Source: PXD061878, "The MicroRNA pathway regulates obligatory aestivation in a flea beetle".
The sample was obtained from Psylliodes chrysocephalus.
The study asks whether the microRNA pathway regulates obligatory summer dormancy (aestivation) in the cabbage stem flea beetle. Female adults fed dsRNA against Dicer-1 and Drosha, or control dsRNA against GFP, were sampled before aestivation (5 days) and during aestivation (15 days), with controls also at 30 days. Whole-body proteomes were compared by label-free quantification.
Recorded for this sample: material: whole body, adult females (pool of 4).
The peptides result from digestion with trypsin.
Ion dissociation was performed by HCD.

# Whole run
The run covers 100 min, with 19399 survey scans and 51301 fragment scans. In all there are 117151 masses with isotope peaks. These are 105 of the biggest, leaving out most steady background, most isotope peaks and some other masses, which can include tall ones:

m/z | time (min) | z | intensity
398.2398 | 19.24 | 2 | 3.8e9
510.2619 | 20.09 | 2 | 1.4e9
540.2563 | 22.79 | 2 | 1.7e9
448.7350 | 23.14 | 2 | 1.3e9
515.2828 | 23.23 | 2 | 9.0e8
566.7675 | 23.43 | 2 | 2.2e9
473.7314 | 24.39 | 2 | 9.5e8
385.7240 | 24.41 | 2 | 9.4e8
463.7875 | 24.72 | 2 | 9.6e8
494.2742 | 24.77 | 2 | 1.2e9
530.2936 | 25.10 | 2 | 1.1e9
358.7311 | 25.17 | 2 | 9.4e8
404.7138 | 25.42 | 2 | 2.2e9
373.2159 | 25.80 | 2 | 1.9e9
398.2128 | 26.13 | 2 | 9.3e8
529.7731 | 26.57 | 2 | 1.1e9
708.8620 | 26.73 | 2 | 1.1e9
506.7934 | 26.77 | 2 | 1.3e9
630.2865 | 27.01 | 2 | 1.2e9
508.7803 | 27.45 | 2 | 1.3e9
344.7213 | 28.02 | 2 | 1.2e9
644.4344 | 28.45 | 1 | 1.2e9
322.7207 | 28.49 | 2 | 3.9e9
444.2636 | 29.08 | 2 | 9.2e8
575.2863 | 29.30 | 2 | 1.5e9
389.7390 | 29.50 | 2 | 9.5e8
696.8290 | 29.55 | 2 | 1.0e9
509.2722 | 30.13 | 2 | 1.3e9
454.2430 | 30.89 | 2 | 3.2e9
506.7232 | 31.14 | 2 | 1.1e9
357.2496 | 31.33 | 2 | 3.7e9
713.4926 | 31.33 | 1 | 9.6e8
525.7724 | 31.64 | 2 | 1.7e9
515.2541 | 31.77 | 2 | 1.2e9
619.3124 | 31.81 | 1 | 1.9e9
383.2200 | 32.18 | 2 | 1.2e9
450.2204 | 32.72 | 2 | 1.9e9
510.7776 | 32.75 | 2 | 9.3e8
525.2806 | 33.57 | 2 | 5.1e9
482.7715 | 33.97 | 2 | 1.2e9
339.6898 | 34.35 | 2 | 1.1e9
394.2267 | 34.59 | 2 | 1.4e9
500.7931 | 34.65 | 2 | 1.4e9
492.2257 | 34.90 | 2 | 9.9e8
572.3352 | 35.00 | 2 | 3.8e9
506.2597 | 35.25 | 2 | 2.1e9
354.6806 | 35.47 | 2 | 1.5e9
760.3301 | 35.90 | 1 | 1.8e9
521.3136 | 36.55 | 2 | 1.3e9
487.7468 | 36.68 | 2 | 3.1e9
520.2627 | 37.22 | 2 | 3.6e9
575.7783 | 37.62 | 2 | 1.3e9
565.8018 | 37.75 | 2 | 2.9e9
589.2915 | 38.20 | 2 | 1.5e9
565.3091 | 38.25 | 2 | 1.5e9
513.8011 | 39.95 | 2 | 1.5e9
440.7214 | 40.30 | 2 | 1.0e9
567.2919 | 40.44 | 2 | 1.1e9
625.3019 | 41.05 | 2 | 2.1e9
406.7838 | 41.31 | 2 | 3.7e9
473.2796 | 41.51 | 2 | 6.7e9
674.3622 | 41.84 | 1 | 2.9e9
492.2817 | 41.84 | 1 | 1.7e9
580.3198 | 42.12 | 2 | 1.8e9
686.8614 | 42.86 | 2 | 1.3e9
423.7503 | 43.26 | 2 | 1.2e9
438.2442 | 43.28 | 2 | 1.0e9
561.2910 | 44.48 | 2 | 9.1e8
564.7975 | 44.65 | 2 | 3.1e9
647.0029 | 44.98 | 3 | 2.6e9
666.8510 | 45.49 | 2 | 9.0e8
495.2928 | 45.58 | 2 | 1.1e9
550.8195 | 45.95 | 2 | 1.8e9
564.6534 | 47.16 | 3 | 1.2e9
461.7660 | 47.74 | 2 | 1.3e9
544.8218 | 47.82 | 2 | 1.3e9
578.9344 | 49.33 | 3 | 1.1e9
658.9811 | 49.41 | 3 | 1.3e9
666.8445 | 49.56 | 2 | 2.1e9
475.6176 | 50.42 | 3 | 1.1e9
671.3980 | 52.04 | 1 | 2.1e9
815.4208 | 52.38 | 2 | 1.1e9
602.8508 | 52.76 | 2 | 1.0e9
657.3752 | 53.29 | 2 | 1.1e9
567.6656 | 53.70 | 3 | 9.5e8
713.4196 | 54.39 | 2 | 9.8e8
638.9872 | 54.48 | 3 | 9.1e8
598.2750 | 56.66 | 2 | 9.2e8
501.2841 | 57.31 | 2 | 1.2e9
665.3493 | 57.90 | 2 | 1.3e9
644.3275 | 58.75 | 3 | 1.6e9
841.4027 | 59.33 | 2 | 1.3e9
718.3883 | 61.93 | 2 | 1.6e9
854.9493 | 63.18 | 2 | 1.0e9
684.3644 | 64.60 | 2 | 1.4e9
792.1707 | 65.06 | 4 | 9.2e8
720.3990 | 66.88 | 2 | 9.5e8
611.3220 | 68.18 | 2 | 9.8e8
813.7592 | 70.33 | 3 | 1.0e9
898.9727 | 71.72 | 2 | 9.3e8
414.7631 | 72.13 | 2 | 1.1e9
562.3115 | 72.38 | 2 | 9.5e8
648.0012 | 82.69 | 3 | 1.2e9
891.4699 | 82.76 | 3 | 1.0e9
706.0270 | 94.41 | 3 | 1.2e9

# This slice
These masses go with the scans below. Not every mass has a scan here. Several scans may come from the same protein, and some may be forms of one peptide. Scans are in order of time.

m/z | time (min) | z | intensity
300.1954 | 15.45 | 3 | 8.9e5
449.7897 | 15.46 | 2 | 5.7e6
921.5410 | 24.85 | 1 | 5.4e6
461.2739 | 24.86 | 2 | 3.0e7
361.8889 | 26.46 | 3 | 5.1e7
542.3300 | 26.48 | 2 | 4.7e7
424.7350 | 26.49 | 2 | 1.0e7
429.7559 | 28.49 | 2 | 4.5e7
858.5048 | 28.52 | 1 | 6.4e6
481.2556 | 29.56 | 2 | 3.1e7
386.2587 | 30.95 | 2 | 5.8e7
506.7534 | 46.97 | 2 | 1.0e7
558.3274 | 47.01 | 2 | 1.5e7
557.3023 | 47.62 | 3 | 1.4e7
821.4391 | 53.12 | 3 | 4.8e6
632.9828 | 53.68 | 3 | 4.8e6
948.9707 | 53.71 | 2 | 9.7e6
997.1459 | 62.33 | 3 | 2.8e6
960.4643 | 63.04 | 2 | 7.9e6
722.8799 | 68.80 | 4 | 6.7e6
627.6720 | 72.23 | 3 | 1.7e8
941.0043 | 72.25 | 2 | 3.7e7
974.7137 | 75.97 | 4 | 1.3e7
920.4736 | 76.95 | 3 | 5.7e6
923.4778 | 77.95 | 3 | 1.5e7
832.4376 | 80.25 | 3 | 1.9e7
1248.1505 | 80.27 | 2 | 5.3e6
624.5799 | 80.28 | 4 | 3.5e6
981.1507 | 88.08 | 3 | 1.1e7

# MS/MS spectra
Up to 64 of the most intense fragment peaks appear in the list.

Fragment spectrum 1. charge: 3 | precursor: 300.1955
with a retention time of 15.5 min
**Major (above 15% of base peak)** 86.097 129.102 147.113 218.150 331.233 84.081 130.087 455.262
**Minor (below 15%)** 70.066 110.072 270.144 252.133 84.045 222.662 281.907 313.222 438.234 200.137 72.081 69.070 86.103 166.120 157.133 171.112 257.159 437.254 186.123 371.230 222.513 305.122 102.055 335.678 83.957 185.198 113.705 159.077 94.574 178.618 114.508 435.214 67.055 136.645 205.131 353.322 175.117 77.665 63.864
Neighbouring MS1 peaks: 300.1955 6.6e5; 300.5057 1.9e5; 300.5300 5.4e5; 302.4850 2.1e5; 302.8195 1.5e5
Possible peptides:
- GKPTAIIAK (95%)
From: transketolase (PSYICH_LOCUS4261, A0A9P0CRY4)
Fragment assignments: imm P (70.07), imm K-NH3 (84.08), imm L/I (86.10), y1-H2O (129.10), y1-NH3 (130.09), y1 (147.11), y3++ (166.12), b2 (186.12), y2-H2O (200.14), y2 (218.15), y4++ (222.66), PTA-H2O internal (252.13), PTA internal (270.14), y3-H2O (313.22), y3 (331.23), b5-H2O (437.25), b5-NH3 (438.23), b5 (455.26)

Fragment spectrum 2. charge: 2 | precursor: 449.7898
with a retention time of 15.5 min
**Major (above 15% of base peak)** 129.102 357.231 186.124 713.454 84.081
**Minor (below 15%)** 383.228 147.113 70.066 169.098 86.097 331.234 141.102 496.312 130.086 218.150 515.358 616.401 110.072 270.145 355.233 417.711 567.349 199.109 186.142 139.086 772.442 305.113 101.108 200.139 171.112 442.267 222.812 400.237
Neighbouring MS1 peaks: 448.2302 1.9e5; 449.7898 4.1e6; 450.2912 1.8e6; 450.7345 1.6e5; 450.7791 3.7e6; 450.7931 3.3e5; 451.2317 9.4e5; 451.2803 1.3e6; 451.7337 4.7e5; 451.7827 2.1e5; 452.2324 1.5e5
Same neutral mass as scan 1, in a different charge state and at about the same time. Shared peaks include that scan's b2, y1, y2 and y3.
Possible peptides:
- GKPTAIIAK (99%)
From: transketolase (PSYICH_LOCUS4261, A0A9P0CRY4)
Fragment assignments: imm P (70.07), imm K-NH3 (84.08), imm L/I (86.10), imm K (101.11), y1-H2O (129.10), y1-NH3 (130.09), y1 (147.11), b2-NH3 (169.10), PT-CO internal (171.11), b2 (186.12), PT internal (199.11), y2-H2O (200.14), y2 (218.15), PTA internal (270.15), y3 (331.23), y7++ (357.23), PTAI internal (383.23), PTAII internal (496.31), y5 (515.36), PTAIIA internal (567.35), y6 (616.40), y7 (713.45)

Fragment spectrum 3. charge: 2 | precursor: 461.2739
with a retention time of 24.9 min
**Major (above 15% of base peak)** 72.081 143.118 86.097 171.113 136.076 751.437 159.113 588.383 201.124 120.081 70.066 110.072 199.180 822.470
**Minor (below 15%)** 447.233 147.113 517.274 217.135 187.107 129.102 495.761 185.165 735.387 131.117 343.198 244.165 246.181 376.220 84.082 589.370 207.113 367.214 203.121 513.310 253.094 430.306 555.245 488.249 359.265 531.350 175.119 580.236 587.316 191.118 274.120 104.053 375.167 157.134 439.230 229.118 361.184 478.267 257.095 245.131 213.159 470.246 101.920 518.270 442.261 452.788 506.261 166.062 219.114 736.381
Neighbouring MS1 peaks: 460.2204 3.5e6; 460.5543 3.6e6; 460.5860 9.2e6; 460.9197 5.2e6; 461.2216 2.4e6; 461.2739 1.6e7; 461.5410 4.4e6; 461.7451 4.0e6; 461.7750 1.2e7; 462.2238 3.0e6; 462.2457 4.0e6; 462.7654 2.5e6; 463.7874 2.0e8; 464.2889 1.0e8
Possible peptides:
- VAYGTALVK (99%)
From: transketolase (PSYICH_LOCUS4261, A0A9P0CRY4)
Fragment assignments: imm V (72.08), imm K-NH3 (84.08), imm L/I (86.10), y1-H2O (129.10), imm Y (136.08), a2 (143.12), y1 (147.11), b2 (171.11), LV-CO internal (185.17), LV internal (213.16), y2 (246.18), GTAL internal (343.20), y3 (359.27), y7-H2O++ (367.21), y7++ (376.22), y4 (430.31), y5 (531.35), y7 (751.44), y8 (822.47)

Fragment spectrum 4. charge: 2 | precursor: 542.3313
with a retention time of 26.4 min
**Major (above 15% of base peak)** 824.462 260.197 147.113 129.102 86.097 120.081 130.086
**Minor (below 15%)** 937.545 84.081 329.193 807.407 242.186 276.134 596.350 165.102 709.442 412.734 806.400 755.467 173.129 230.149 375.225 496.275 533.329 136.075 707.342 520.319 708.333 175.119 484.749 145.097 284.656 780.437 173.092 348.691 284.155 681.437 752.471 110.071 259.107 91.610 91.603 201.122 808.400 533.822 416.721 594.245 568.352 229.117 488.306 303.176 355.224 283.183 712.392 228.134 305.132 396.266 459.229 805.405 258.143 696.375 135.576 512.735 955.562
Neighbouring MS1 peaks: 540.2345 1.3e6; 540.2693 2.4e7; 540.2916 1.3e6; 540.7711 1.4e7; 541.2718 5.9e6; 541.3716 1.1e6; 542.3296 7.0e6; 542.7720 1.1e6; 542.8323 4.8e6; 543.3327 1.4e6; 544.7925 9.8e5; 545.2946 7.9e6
Possible peptides:
- TARPGLLDLK (99%)
From: ACB domain-containing protein (PSYICH_LOCUS15095, A0A9P0GNR4)
Fragment assignments: imm K-NH3 (84.08), imm L/I (86.10), y1-H2O (129.10), y1-NH3 (130.09), a2 (145.10), y1 (147.11), b2 (173.09), LD-CO internal (201.12), LD internal (229.12), y2-H2O (242.19), y2 (260.20), b3 (329.19), b7++ (355.22), y3 (375.23), b8++ (412.73), y4 (488.31), PGLLD internal (496.28), prec-H2O++ (533.33), prec-NH3++ (533.82), b6 (596.35), a7 (681.44), b7 (709.44), y7 (755.47), b8 (824.46), b9 (937.55)

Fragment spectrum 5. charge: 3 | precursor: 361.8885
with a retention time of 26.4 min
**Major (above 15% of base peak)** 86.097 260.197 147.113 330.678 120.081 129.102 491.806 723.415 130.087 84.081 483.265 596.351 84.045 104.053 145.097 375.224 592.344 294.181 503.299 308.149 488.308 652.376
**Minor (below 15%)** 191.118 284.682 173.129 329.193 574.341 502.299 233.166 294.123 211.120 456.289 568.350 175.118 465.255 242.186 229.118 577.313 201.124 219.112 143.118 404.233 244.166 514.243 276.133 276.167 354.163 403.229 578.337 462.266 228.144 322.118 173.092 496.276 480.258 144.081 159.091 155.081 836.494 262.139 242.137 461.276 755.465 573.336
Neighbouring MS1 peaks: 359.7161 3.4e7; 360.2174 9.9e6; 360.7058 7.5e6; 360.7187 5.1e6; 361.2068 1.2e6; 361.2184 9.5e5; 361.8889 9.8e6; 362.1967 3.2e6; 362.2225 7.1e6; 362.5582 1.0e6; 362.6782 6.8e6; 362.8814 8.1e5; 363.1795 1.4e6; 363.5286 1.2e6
The same neutral mass as scan 4, in a different charge state and at about the same time. The peaks in common include scan 4's b2, b3, b6, y1, y2, y3, y4 and y7.
Possible peptides:
- TARPGLLDLK (99%)
From: ACB domain-containing protein (PSYICH_LOCUS15095, A0A9P0GNR4)
Fragment assignments: imm K-NH3 (84.08), imm L/I (86.10), y1-H2O (129.10), y1-NH3 (130.09), a2 (145.10), y1 (147.11), b2-H2O (155.08), b2 (173.09), LD-CO internal (201.12), AR internal (228.14), LD internal (229.12), b5++ (242.14), y2-H2O (242.19), y2 (260.20), b3 (329.19), y3 (375.22), y8++ (456.29), b5-H2O (465.26), b5 (483.27), y4 (488.31), y9++ (491.81), PGLLD internal (496.28), b6-H2O (578.34), b6 (596.35), y7 (755.47)

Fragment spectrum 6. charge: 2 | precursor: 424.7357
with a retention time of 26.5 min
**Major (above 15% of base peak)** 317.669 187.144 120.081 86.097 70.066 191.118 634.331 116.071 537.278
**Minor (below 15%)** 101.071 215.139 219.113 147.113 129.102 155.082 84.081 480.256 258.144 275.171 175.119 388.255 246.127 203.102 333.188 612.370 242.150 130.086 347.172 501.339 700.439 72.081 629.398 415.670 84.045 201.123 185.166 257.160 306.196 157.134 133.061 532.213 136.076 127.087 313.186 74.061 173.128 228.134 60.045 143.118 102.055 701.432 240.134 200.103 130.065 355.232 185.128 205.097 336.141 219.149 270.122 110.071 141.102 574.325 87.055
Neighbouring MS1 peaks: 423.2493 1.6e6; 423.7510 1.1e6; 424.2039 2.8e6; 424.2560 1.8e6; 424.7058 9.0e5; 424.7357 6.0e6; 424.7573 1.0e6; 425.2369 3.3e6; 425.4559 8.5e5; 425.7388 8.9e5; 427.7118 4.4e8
Possible peptides:
- TIPGFSAR (98%)
From: Glucosylceramidase (PSYICH_LOCUS5374, A0A9P0CJM0)
Fragment assignments: imm S (60.05), imm P (70.07), a1 (74.06), imm L/I (86.10), imm F (120.08), PG-CO internal (127.09), PG internal (155.08), y1 (175.12), a2 (187.14), GF internal (205.10), b2 (215.14), y6++ (317.67), y3 (333.19), y4 (480.26), y5 (537.28), y6 (634.33)
Probable second peptide in the scan: FAQLLQK (2+), giving y1 (147.11), b2 (219.11), y2 (275.17), b3 (347.17), y3 (388.26), y4 (501.34), y5 (629.40), y6 (700.44)

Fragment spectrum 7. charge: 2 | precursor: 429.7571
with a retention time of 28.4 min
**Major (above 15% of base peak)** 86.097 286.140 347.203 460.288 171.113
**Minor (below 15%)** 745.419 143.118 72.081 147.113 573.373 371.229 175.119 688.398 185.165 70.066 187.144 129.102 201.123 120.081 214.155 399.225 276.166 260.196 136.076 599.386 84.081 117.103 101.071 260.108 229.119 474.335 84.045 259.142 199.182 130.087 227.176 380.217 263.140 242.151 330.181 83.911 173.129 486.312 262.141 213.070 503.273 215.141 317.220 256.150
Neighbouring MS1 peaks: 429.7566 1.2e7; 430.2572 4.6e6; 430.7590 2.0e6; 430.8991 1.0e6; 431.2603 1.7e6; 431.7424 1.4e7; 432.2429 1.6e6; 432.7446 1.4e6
Possible peptides:
- LGDLIATR (99%)
From: transketolase (PSYICH_LOCUS4261, A0A9P0CRY4)
Fragment assignments: imm L/I (86.10), a2 (143.12), b2 (171.11), y1 (175.12), LI-CO internal (199.18), DL-CO internal (201.12), LI internal (227.18), DL internal (229.12), y2-NH3 (259.14), y2 (276.17), b3 (286.14), y3-NH3 (330.18), y3 (347.20), a4 (371.23), b4 (399.23), y4 (460.29), y5 (573.37), y6 (688.40), y7 (745.42)

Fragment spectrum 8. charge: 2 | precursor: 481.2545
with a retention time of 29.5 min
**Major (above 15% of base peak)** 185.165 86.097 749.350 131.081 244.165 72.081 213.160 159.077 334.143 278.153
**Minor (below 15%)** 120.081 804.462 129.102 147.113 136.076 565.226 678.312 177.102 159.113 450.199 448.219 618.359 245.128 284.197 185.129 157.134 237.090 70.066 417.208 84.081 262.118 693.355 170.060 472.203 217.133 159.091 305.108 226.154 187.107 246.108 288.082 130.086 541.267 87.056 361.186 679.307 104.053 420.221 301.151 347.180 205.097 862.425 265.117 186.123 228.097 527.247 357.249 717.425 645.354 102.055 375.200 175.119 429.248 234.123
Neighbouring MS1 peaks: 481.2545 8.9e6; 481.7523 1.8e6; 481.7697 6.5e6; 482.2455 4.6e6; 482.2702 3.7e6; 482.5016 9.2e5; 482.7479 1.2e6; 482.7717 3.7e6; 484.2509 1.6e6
Possible peptides:
- VIALDGDMK (99%)
From: transketolase (PSYICH_LOCUS4261, A0A9P0CRY4)
Fragment assignments: imm V (72.08), imm K-NH3 (84.08), imm L/I (86.10), imm M (104.05), y1-H2O (129.10), y1-NH3 (130.09), y1 (147.11), IA-CO internal (157.13), IA internal (185.13), a2 (185.17), b2 (213.16), y2 (278.15), b3 (284.20), DGD internal (288.08), y4 (450.20), y5 (565.23), y6 (678.31), y7 (749.35), y8 (862.43)

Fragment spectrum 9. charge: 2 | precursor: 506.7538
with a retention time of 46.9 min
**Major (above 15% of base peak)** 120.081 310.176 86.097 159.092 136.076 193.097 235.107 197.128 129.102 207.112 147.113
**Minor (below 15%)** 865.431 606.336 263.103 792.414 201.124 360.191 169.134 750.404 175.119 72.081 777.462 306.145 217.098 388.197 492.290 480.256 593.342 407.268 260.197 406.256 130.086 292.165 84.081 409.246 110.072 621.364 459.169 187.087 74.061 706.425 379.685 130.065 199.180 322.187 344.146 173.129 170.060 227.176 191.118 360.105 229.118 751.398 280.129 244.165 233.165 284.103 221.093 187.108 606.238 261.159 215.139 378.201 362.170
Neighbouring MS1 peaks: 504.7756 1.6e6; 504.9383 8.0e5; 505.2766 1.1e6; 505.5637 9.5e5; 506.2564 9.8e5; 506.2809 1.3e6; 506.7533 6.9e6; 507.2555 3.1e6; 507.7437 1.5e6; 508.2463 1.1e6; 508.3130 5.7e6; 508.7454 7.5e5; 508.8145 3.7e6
Possible peptides:
- FDEDVFLK (99%)
From: Firefly luciferase (PSYICH_LOCUS4076, A0A9P0CQJ3)
Fragment assignments: imm V (72.08), imm K-NH3 (84.08), imm L/I (86.10), imm F (120.08), y1-H2O (129.10), y1-NH3 (130.09), y1 (147.11), a2 (235.11), y2 (260.20), b2 (263.10), EDV internal (344.15), DED internal (360.11), DVF internal (362.17), y3 (407.27), DEDV internal (459.17), b5 (606.24), y5 (621.36), y6 (750.40), y7 (865.43)
Probable second peptide in the scan: AYALLFASR (2+), giving y1 (175.12), b3 (306.15), y4 (480.26), y5 (593.34), y6 (706.43), y7 (777.46)

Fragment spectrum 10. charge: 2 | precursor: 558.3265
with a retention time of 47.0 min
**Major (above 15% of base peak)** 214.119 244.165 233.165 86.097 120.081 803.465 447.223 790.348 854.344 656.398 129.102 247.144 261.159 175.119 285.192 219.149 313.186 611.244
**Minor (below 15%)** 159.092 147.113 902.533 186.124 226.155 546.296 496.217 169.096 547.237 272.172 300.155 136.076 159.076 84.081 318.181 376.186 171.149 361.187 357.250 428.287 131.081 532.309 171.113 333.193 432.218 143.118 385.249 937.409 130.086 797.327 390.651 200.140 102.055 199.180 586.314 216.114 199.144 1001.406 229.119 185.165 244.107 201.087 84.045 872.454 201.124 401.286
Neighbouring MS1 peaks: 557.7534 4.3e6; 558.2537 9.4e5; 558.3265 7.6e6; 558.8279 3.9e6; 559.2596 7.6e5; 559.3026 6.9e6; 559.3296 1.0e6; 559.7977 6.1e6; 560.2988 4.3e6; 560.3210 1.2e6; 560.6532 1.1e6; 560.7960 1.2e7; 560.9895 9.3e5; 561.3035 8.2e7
Possible peptides:
- GGVVFVEAIPK (99%)
From: Firefly luciferase (PSYICH_LOCUS4076, A0A9P0CQJ3)
Fragment assignments: imm E-H2O (84.05), imm K-NH3 (84.08), imm L/I (86.10), imm E (102.06), imm F (120.08), y1-H2O (129.10), y1-NH3 (130.09), y1 (147.11), VV-CO internal (171.15), a3 (186.12), VV internal (199.14), EA internal (201.09), VE-CO internal (201.12), b3 (214.12), VF-CO internal (219.15), y2-H2O (226.16), VE internal (229.12), y2 (244.17), VF internal (247.14), a4 (285.19), VEA internal (300.16), b4 (313.19), y3 (357.25), FVE internal (376.19), y4 (428.29), FVEA internal (447.22), y6 (656.40), y7 (803.47), y8 (902.53)

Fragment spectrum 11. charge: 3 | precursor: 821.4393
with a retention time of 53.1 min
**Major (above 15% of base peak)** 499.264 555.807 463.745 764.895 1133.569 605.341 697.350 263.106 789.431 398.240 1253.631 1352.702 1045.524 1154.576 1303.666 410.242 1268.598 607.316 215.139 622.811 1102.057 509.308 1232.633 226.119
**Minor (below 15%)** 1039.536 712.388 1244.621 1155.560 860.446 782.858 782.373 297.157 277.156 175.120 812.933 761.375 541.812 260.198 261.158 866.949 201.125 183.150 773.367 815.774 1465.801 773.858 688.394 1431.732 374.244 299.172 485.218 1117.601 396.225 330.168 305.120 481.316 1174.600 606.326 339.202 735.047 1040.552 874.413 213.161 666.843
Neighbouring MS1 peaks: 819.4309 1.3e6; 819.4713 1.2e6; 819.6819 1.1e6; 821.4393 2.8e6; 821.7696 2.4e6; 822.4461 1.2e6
Possible peptides:
- RIESFGVHAIVVDGHDVEELIK (90%)
From: transketolase (PSYICH_LOCUS4261, A0A9P0CRY4)
Fragment assignments: IV internal (213.16), y2 (260.20), IES internal (330.17), b8++ (463.75), b9++ (499.26), b10++ (555.81), b11++ (605.34), b13++ (712.39), b7 (789.43), prec-NH3+++ (815.77), b16++ (866.95), y9 (1039.54), b19++ (1045.52), b20++ (1102.06), y10 (1154.58), y11 (1253.63), y12 (1352.70), y13 (1465.80)

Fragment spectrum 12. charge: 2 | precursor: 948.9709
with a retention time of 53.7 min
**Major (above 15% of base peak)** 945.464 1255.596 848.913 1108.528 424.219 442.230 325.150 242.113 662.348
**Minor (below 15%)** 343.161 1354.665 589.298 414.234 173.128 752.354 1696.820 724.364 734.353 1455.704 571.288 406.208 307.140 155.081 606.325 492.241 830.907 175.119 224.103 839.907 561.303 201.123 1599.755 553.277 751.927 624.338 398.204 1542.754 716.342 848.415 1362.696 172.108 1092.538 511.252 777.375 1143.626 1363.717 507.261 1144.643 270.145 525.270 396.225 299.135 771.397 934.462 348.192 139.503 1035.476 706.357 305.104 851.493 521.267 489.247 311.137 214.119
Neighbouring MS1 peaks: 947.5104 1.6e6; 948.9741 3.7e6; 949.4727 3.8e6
Possible peptides:
- SIPGSTVFYPADAVSTER (99%)
From: transketolase (PSYICH_LOCUS4261, A0A9P0CRY4)
Fragment assignments: PG internal (155.08), a2 (173.13), y1 (175.12), b2 (201.12), PGS-H2O internal (224.10), PGS internal (242.11), FY internal (311.14), PGST internal (343.16), TVF internal (348.19), a5 (414.23), b5-H2O (424.22), b5 (442.23), y4 (492.24), VFYP internal (507.26), TVFY internal (511.25), b6-H2O (525.27), PGSTVF internal (589.30), b7-H2O (624.34), y6 (662.35), b8-H2O (771.40), y7 (777.38), y16-H2O++ (839.91), y8 (848.42), y16++ (848.91), b9-H2O (934.46), y9 (945.46), y10 (1108.53), y11 (1255.60), y12 (1354.67), y13 (1455.70), y14 (1542.75), y15 (1599.76), y16 (1696.82)

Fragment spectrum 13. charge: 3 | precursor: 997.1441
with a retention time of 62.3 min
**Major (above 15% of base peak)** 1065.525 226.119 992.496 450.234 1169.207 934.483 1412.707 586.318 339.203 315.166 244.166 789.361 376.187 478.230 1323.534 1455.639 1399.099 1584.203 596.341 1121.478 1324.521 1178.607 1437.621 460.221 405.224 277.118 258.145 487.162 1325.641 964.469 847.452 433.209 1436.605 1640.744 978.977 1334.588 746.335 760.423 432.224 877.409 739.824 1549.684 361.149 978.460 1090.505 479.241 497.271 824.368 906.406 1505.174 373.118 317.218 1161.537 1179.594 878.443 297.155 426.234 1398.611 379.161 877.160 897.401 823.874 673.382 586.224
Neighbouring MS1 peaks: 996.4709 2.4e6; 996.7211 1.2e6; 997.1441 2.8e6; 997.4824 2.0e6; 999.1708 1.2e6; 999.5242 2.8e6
Possible peptides:
- TFRPFTGANPC[Carbamidomethyl]DNVSFIMSSSGTTGLPK (90%)
From: Firefly luciferase (PSYICH_LOCUS4076, A0A9P0CQJ3)
Fragment assignments: y2 (244.17), PC[Carbamidomethyl]D internal (373.12), b3 (405.22), NPC[Carbamidomethyl]D internal (487.16), PC[Carbamidomethyl]DNV internal (586.22), y7 (673.38), b13++ (739.82), y8 (760.42), b14++ (789.36), b15-H2O++ (823.87), b15-NH3++ (824.37), y9 (847.45), b8 (878.44), b16-H2O++ (897.40), b16++ (906.41), y10 (934.48), b9 (992.50), y11 (1065.53), y12 (1178.61), y14 (1412.71)

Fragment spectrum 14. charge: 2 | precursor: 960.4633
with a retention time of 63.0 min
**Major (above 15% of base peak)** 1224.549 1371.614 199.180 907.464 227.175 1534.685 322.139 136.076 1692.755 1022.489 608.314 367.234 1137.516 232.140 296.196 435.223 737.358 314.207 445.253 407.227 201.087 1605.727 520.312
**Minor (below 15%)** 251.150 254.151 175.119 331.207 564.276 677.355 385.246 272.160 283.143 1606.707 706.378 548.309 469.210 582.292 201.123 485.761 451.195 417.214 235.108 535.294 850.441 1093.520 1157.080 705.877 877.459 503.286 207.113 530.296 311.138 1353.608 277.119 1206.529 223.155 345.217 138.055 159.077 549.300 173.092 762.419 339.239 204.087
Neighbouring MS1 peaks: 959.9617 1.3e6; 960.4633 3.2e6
Possible peptides:
- ILSAYFSDDGLEYNVGR isolated at M+1 (99%)
From: Glucosylceramidase (PSYICH_LOCUS5374, A0A9P0CJM0)
Fragment assignments: imm Y (136.08), SA internal (159.08), y1 (175.12), a2 (199.18), LS internal (201.12), AY-CO internal (207.11), b2 (227.18), y2 (232.14), AY internal (235.11), LSA-H2O internal (254.15), LSA internal (272.16), YF-CO internal (283.14), b3-H2O (296.20), YF internal (311.14), b3 (314.21), SAY internal (322.14), y3 (331.21), b4-H2O (367.23), b4 (385.25), LSAY internal (435.22), y4 (445.25), SAYF internal (469.21), a5 (520.31), b5-H2O (530.30), b5 (548.31), y5 (608.31), y6 (737.36), y7 (850.44), y8 (907.46), y9 (1022.49), y10 (1137.52), y11-H2O (1206.53), y11 (1224.55), y12-H2O (1353.61), y12 (1371.61), y13 (1534.69), y14 (1605.73), y15 (1692.76)

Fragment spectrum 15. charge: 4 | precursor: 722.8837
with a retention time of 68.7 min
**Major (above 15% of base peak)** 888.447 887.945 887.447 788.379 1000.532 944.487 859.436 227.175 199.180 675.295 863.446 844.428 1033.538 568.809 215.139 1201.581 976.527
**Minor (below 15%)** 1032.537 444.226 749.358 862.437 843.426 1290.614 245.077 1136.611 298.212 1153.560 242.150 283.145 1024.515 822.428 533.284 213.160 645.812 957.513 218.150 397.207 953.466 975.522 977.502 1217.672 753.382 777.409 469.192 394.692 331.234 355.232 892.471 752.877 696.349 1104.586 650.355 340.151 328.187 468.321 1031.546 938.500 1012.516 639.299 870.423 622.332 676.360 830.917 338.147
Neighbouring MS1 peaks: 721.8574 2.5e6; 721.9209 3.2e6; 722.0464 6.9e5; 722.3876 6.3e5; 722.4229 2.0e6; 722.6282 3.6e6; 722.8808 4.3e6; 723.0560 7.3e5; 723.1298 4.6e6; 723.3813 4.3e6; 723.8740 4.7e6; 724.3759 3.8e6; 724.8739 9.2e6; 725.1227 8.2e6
Possible peptides:
- KSDTDQLVLIGGGVTLHEAMTASTMLAK isolated at M+1 (90%)
From: transketolase (PSYICH_LOCUS4261, A0A9P0CRY4)
Fragment assignments: LI-CO internal (199.18), LV internal (213.16), TL internal (215.14), y2 (218.15), LI internal (227.18), QL internal (242.15), y3 (331.23), b6++ (338.15), b7++ (394.69), b8++ (444.23), y12++ (645.81), y6 (650.36), b6 (675.30), y14++ (752.88), y14++ 13C (753.38), b7 (788.38), y16++ (830.92), y17++ (859.44), b8-NH3 (870.42), b8 (887.45), y18++ (887.95), y18++ 13C (888.45), y19++ (944.49), b9 (1000.53), y10 (1024.52), b20++ (1033.54), y11 (1153.56), y12 (1290.61)

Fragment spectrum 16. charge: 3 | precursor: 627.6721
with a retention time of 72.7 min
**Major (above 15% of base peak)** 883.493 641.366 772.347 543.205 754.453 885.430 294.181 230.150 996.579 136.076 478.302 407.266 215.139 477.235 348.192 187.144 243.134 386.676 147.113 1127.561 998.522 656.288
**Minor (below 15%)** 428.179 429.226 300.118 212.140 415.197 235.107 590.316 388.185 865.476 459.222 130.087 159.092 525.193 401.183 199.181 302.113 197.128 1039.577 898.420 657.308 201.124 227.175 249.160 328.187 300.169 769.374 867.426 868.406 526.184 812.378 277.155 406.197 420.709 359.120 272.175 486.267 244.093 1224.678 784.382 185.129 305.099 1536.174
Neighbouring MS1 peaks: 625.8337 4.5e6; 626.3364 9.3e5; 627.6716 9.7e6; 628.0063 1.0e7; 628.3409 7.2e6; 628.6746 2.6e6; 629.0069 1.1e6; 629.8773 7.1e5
Possible peptides:
- TKPSDQDLLEIYALFK (99%)
From: ACB domain-containing protein (PSYICH_LOCUS15095, A0A9P0GNR4)
Fragment assignments: y1-NH3 (130.09), imm Y (136.08), y1 (147.11), AL internal (185.13), LL-CO internal (199.18), b2-H2O (212.14), LE-CO internal (215.14), LL internal (227.18), b2 (230.15), YA internal (235.11), LE internal (243.13), DQ internal (244.09), y2-NH3 (277.16), y2 (294.18), PSD internal (300.12), IYA internal (348.19), DQD internal (359.12), b7++ (386.68), EIY-H2O internal (388.19), EIY internal (406.20), y3 (407.27), PSDQ internal (428.18), EIYA internal (477.24), y4 (478.30), PSDQD internal (543.21), y5 (641.37), PSDQDL internal (656.29), y6 (754.45), b7 (772.35), y7-H2O (865.48), b8-H2O (867.43), b8-NH3 (868.41), y7 (883.49), b8 (885.43), y8 (996.58), b9 (998.52), b10 (1127.56), y10 (1224.68)

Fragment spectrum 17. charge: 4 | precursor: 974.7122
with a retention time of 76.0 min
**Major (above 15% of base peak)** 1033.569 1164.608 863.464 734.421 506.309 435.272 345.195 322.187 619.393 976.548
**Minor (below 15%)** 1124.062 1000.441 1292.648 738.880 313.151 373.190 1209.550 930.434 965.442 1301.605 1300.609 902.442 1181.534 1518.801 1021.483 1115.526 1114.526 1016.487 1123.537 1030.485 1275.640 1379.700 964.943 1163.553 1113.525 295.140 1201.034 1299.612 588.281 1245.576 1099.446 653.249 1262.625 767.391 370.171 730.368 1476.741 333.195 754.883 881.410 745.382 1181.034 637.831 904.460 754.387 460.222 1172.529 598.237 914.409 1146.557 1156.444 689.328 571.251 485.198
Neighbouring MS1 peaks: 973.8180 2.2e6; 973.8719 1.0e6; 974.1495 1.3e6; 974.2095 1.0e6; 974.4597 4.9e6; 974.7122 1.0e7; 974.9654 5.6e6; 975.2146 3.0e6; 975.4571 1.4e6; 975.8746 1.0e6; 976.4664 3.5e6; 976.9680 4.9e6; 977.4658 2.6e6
Possible peptides:
- MGAISQTNVNFVGSHC[Carbamidomethyl]GVSIGEDGPSQMGLEDLALFR isolated at M+2 (99%)
From: transketolase (PSYICH_LOCUS4261, A0A9P0CRY4)
Fragment assignments: PSQ-H2O internal (295.14), PSQ internal (313.15), y2 (322.19), a4 (345.20), GPSQ internal (370.17), b4 (373.19), y3 (435.27), b5 (460.22), y4 (506.31), b6-NH3 (571.25), b6 (588.28), y5 (619.39), y11-H2O++ (637.83), b7 (689.33), y13-NH3++ (730.37), y6 (734.42), y13++ (738.88), y14++ (767.39), y7 (863.46), b9 (902.44), b18++ (930.43), b19-H2O++ (964.94), b19-NH3++ (965.44), y8 (976.55), b10 (1016.49), b20-H2O++ (1021.48), b20++ (1030.49), y9 (1033.57), b22-H2O++ (1114.53), b11 (1163.55), y10 (1164.61), b23-NH3++ (1172.53), b23++ (1181.03), b23++ 13C (1181.53), b24-NH3++ (1201.03), b24++ (1209.55), b12 (1262.63), y11-NH3 (1275.64), y12 (1379.70), y13 (1476.74)

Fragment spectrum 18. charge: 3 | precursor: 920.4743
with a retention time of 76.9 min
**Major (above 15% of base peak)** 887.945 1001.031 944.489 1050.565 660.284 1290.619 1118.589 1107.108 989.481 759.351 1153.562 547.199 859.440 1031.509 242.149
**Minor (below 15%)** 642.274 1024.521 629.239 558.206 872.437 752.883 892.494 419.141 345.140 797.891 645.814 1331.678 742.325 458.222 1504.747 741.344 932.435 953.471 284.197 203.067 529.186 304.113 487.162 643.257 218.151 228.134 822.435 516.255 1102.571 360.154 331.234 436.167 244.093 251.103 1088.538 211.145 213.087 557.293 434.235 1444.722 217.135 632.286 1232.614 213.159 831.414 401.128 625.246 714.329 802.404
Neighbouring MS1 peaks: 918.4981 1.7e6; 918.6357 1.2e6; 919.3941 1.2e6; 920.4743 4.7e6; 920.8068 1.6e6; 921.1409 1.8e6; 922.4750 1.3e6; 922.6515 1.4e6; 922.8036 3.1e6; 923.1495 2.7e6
Possible peptides:
- SDTDQLVLIGGGVTLHEAMTASTMLAK (99%)
From: transketolase (PSYICH_LOCUS4261, A0A9P0CRY4)
Fragment assignments: b2 (203.07), LV internal (213.16), y2 (218.15), IGG internal (228.13), QL internal (242.15), DQ internal (244.09), LIG internal (284.20), b3 (304.11), y3 (331.23), TDQ internal (345.14), b4-H2O (401.13), b4 (419.14), TDQL internal (458.22), b5-H2O (529.19), b5 (547.20), a6 (632.29), b6-H2O (642.27), b6-NH3 (643.26), y12++ (645.81), b6 (660.28), b7-H2O (741.34), b7-NH3 (742.33), y14++ (752.88), b7 (759.35), y15++ (802.40), y8 (822.44), y17++ (859.44), b8 (872.44), y18++ (887.95), y19++ (944.49), y9 (953.47), y20++ (1001.03), y10 (1024.52), y21++ (1050.57), y22++ (1107.11), y11 (1153.56), y12 (1290.62), y14 (1504.75)

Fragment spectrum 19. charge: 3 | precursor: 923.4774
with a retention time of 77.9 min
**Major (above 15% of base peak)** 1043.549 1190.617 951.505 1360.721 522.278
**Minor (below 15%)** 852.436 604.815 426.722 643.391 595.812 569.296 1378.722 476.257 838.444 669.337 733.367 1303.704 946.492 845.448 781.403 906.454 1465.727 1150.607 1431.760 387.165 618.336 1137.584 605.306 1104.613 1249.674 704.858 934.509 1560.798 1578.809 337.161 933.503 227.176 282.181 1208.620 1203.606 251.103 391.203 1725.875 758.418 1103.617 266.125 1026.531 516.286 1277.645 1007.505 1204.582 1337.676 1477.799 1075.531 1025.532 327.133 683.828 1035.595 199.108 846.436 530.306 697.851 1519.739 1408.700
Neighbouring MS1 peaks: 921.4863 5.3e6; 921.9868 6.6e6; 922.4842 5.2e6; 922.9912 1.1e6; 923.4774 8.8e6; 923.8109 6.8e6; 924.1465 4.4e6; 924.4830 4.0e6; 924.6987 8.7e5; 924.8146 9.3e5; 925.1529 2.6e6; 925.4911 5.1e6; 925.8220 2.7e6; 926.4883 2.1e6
Possible peptides:
- GHAAPALYAVWAEAGLFPTSDLQNLR (99%)
From: transketolase (PSYICH_LOCUS4261, A0A9P0CRY4)
Fragment assignments: PT internal (199.11), b3 (266.13), PAL internal (282.18), b4 (337.16), WAE internal (387.17), b8++ (391.20), b9++ (426.72), b10++ (476.26), PALYA internal (516.29), y9++ (522.28), y4 (530.31), b11++ (569.30), y10++ (595.81), b12++ (604.82), b7 (618.34), y5 (643.39), b13++ (669.34), b14++ (704.86), b15++ (733.37), y6 (758.42), b8 (781.40), y7 (845.45), b9 (852.44), b10-H2O (933.50), b10-H2O 13C (934.51), y8 (946.49), b10 (951.51), y9-H2O (1025.53), y9-NH3 (1026.53), y9 (1043.55), b11 (1137.58), y10 (1190.62), b12 (1208.62), y11 (1303.70), b13 (1337.68), y12 (1360.72), b14 (1408.70), y13 (1431.76), b15 (1465.73), y14 (1560.80), b16 (1578.81), b17 (1725.88)
Probable second peptide in the scan: GNPTVEVDLTTDLGLFR (2+), giving y10 (1150.61), y11 (1249.67), y12 (1378.72), y13 (1477.80)

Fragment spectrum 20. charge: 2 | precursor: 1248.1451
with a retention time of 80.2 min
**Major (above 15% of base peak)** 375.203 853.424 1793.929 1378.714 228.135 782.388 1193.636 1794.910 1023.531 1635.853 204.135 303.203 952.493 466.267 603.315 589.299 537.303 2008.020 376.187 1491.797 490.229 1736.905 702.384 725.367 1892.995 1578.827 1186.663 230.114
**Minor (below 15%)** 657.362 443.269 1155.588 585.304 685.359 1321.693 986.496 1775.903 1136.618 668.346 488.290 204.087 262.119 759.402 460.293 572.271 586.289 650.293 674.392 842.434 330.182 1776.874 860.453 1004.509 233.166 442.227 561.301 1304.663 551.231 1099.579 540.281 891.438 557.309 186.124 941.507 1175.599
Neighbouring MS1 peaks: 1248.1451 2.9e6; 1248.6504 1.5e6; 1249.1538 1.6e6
Possible peptides:
- LNFIDVGTGSLGQGLAVAGGMAYVGK (90%)
From: transketolase (PSYICH_LOCUS4261, A0A9P0CRY4)
Fragment assignments: y2-H2O (186.12), y2 (204.14), b2 (228.14), NF internal (262.12), y3 (303.20), b3 (375.20), FID internal (376.19), a4 (460.29), y4 (466.27), b4 (488.29), NFID internal (490.23), y5 (537.30), b5-H2O (585.30), b5-NH3 (586.29), b5 (603.32), y6 (668.35), a6 (674.39), b6-NH3 (685.36), b6 (702.38), y7 (725.37), b7 (759.40), y8 (782.39), b8-H2O (842.43), y9 (853.42), b8 (860.45), y10 (952.49), b10-H2O (986.50), b10 (1004.51), y11 (1023.53), b11-H2O (1099.58), y12 (1136.62), y13 (1193.64), y14-NH3 (1304.66), y14 (1321.69), y15 (1378.71), y16 (1491.80), y17 (1578.83), y18 (1635.85), y19 (1736.91), y20-H2O (1775.90), y20 (1793.93), y21 (1893.00), y22 (2008.02)

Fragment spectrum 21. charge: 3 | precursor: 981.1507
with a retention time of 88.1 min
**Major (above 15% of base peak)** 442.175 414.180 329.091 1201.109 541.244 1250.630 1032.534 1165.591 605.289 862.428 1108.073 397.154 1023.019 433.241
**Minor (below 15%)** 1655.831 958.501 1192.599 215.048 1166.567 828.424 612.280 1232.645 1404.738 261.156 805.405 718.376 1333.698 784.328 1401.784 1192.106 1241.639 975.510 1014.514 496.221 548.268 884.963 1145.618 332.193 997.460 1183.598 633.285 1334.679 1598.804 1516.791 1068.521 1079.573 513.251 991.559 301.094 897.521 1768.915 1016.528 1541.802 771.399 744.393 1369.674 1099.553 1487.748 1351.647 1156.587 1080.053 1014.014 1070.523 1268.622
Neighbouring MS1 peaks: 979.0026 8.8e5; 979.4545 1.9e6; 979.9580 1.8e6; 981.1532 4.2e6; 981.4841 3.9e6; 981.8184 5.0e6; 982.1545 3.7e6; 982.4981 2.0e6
Possible peptides:
- C[Pyro-carbamidomethyl]ANIVADGIEFIGGHATSIGLGSIGDTANK (75%)
From: Uncharacterized protein (PSYICH_LOCUS7844, A0A9P0GCK3), if the peptide is right
Fragment assignments: b2 (215.05), y2 (261.16), a3 (301.09), b3 (329.09), y3 (332.19), a4 (414.18), y4 (433.24), b4 (442.18), a5 (513.25), b5 (541.24), y5 (548.27), y6 (605.29), b6 (612.28), y7 (718.38), y16++ (771.40), b8 (784.33), y8 (805.41), y18++ (828.42), y9 (862.43), y19++ (884.96), y20++ (958.50), y10 (975.51), y21-H2O++ (1014.01), y11-H2O (1014.51), y21++ (1023.02), y11 (1032.53), y23-NH3++ (1099.55), y23++ (1108.07), y12 (1145.62), y24-H2O++ (1156.59), y24++ (1165.59), y25-H2O++ (1192.11), y25-NH3++ (1192.60), y25++ (1201.11), y13 (1232.65), y26-H2O++ (1241.64), y26++ (1250.63), y14 (1333.70), y15 (1404.74), y16 (1541.80), y17 (1598.80), y18 (1655.83), y19 (1768.92)

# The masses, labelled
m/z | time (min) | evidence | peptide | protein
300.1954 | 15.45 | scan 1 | GKPTAIIAK | transketolase (A0A9P0CRY4)
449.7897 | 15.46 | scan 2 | GKPTAIIAK | transketolase (A0A9P0CRY4)
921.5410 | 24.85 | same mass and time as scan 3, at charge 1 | VAYGTALVK | transketolase (A0A9P0CRY4)
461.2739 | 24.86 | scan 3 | VAYGTALVK | transketolase (A0A9P0CRY4)
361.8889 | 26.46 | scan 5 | TARPGLLDLK | ACB domain-containing protein (A0A9P0GNR4)
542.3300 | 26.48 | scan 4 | TARPGLLDLK | ACB domain-containing protein (A0A9P0GNR4)
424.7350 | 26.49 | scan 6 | TIPGFSAR | Glucosylceramidase (A0A9P0CJM0)
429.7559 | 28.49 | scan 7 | LGDLIATR | transketolase (A0A9P0CRY4)
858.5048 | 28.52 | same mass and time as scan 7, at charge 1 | LGDLIATR | transketolase (A0A9P0CRY4)
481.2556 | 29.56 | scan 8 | VIALDGDMK | transketolase (A0A9P0CRY4)
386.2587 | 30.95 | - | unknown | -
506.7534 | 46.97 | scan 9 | FDEDVFLK | Firefly luciferase (A0A9P0CQJ3)
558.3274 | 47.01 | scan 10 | GGVVFVEAIPK | Firefly luciferase (A0A9P0CQJ3)
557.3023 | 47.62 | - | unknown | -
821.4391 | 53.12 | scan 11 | RIESFGVHAIVVDGHDVEELIK | transketolase (A0A9P0CRY4)
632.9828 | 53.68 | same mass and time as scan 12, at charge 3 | SIPGSTVFYPADAVSTER | transketolase (A0A9P0CRY4)
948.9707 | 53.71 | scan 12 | SIPGSTVFYPADAVSTER | transketolase (A0A9P0CRY4)
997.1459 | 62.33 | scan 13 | TFRPFTGANPC[Carbamidomethyl]DNVSFIMSSSGTTGLPK | Firefly luciferase (A0A9P0CQJ3)
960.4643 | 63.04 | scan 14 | ILSAYFSDDGLEYNVGR isolated at M+1 | Glucosylceramidase (A0A9P0CJM0)
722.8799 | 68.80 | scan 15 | KSDTDQLVLIGGGVTLHEAMTASTMLAK isolated at M+1 | transketolase (A0A9P0CRY4)
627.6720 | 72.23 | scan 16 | TKPSDQDLLEIYALFK | ACB domain-containing protein (A0A9P0GNR4)
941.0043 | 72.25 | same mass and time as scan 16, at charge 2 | TKPSDQDLLEIYALFK | ACB domain-containing protein (A0A9P0GNR4)
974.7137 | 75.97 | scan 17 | MGAISQTNVNFVGSHC[Carbamidomethyl]GVSIGEDGPSQMGLEDLALFR isolated at M+2 | transketolase (A0A9P0CRY4)
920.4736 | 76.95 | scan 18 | SDTDQLVLIGGGVTLHEAMTASTMLAK | transketolase (A0A9P0CRY4)
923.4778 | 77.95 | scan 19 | GHAAPALYAVWAEAGLFPTSDLQNLR | transketolase (A0A9P0CRY4)
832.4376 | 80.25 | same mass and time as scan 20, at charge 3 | LNFIDVGTGSLGQGLAVAGGMAYVGK | transketolase (A0A9P0CRY4)
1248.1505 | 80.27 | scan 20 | LNFIDVGTGSLGQGLAVAGGMAYVGK | transketolase (A0A9P0CRY4)
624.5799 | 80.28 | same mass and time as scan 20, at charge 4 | LNFIDVGTGSLGQGLAVAGGMAYVGK | transketolase (A0A9P0CRY4)
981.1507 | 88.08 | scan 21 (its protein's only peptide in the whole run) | C[Pyro-carbamidomethyl]ANIVADGIEFIGGHATSIGLGSIGDTANK (uncertain) | Uncharacterized protein (A0A9P0GCK3), if the peptide is right (rests on one peptide)

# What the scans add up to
- Scans 1, 2, 3, 7, 8, 11, 12, 15, 17, 18, 19 and 20: 11 peptides of transketolase (PSYICH_LOCUS4261, A0A9P0CRY4). These scans cover residues 76-101, 115-140, 205-226, 236-244, 316-332, 340-348, 407-461 and 502-529 of its 561 residues.
- Scans 4, 5 and 16: 2 peptides of ACB domain-containing protein (PSYICH_LOCUS15095, A0A9P0GNR4). These scans cover residues 19-34 and 43-52 of its 89 residues.
- Scans 6 and 14: 2 peptides of Glucosylceramidase (PSYICH_LOCUS5374, A0A9P0CJM0). These scans cover residues 126-142 and 212-219 of its 511 residues.
- Scans 9, 10 and 13: 3 peptides of Firefly luciferase (PSYICH_LOCUS4076, A0A9P0CQJ3). These scans cover residues 181-208, 270-277 and 517-527 of its 553 residues.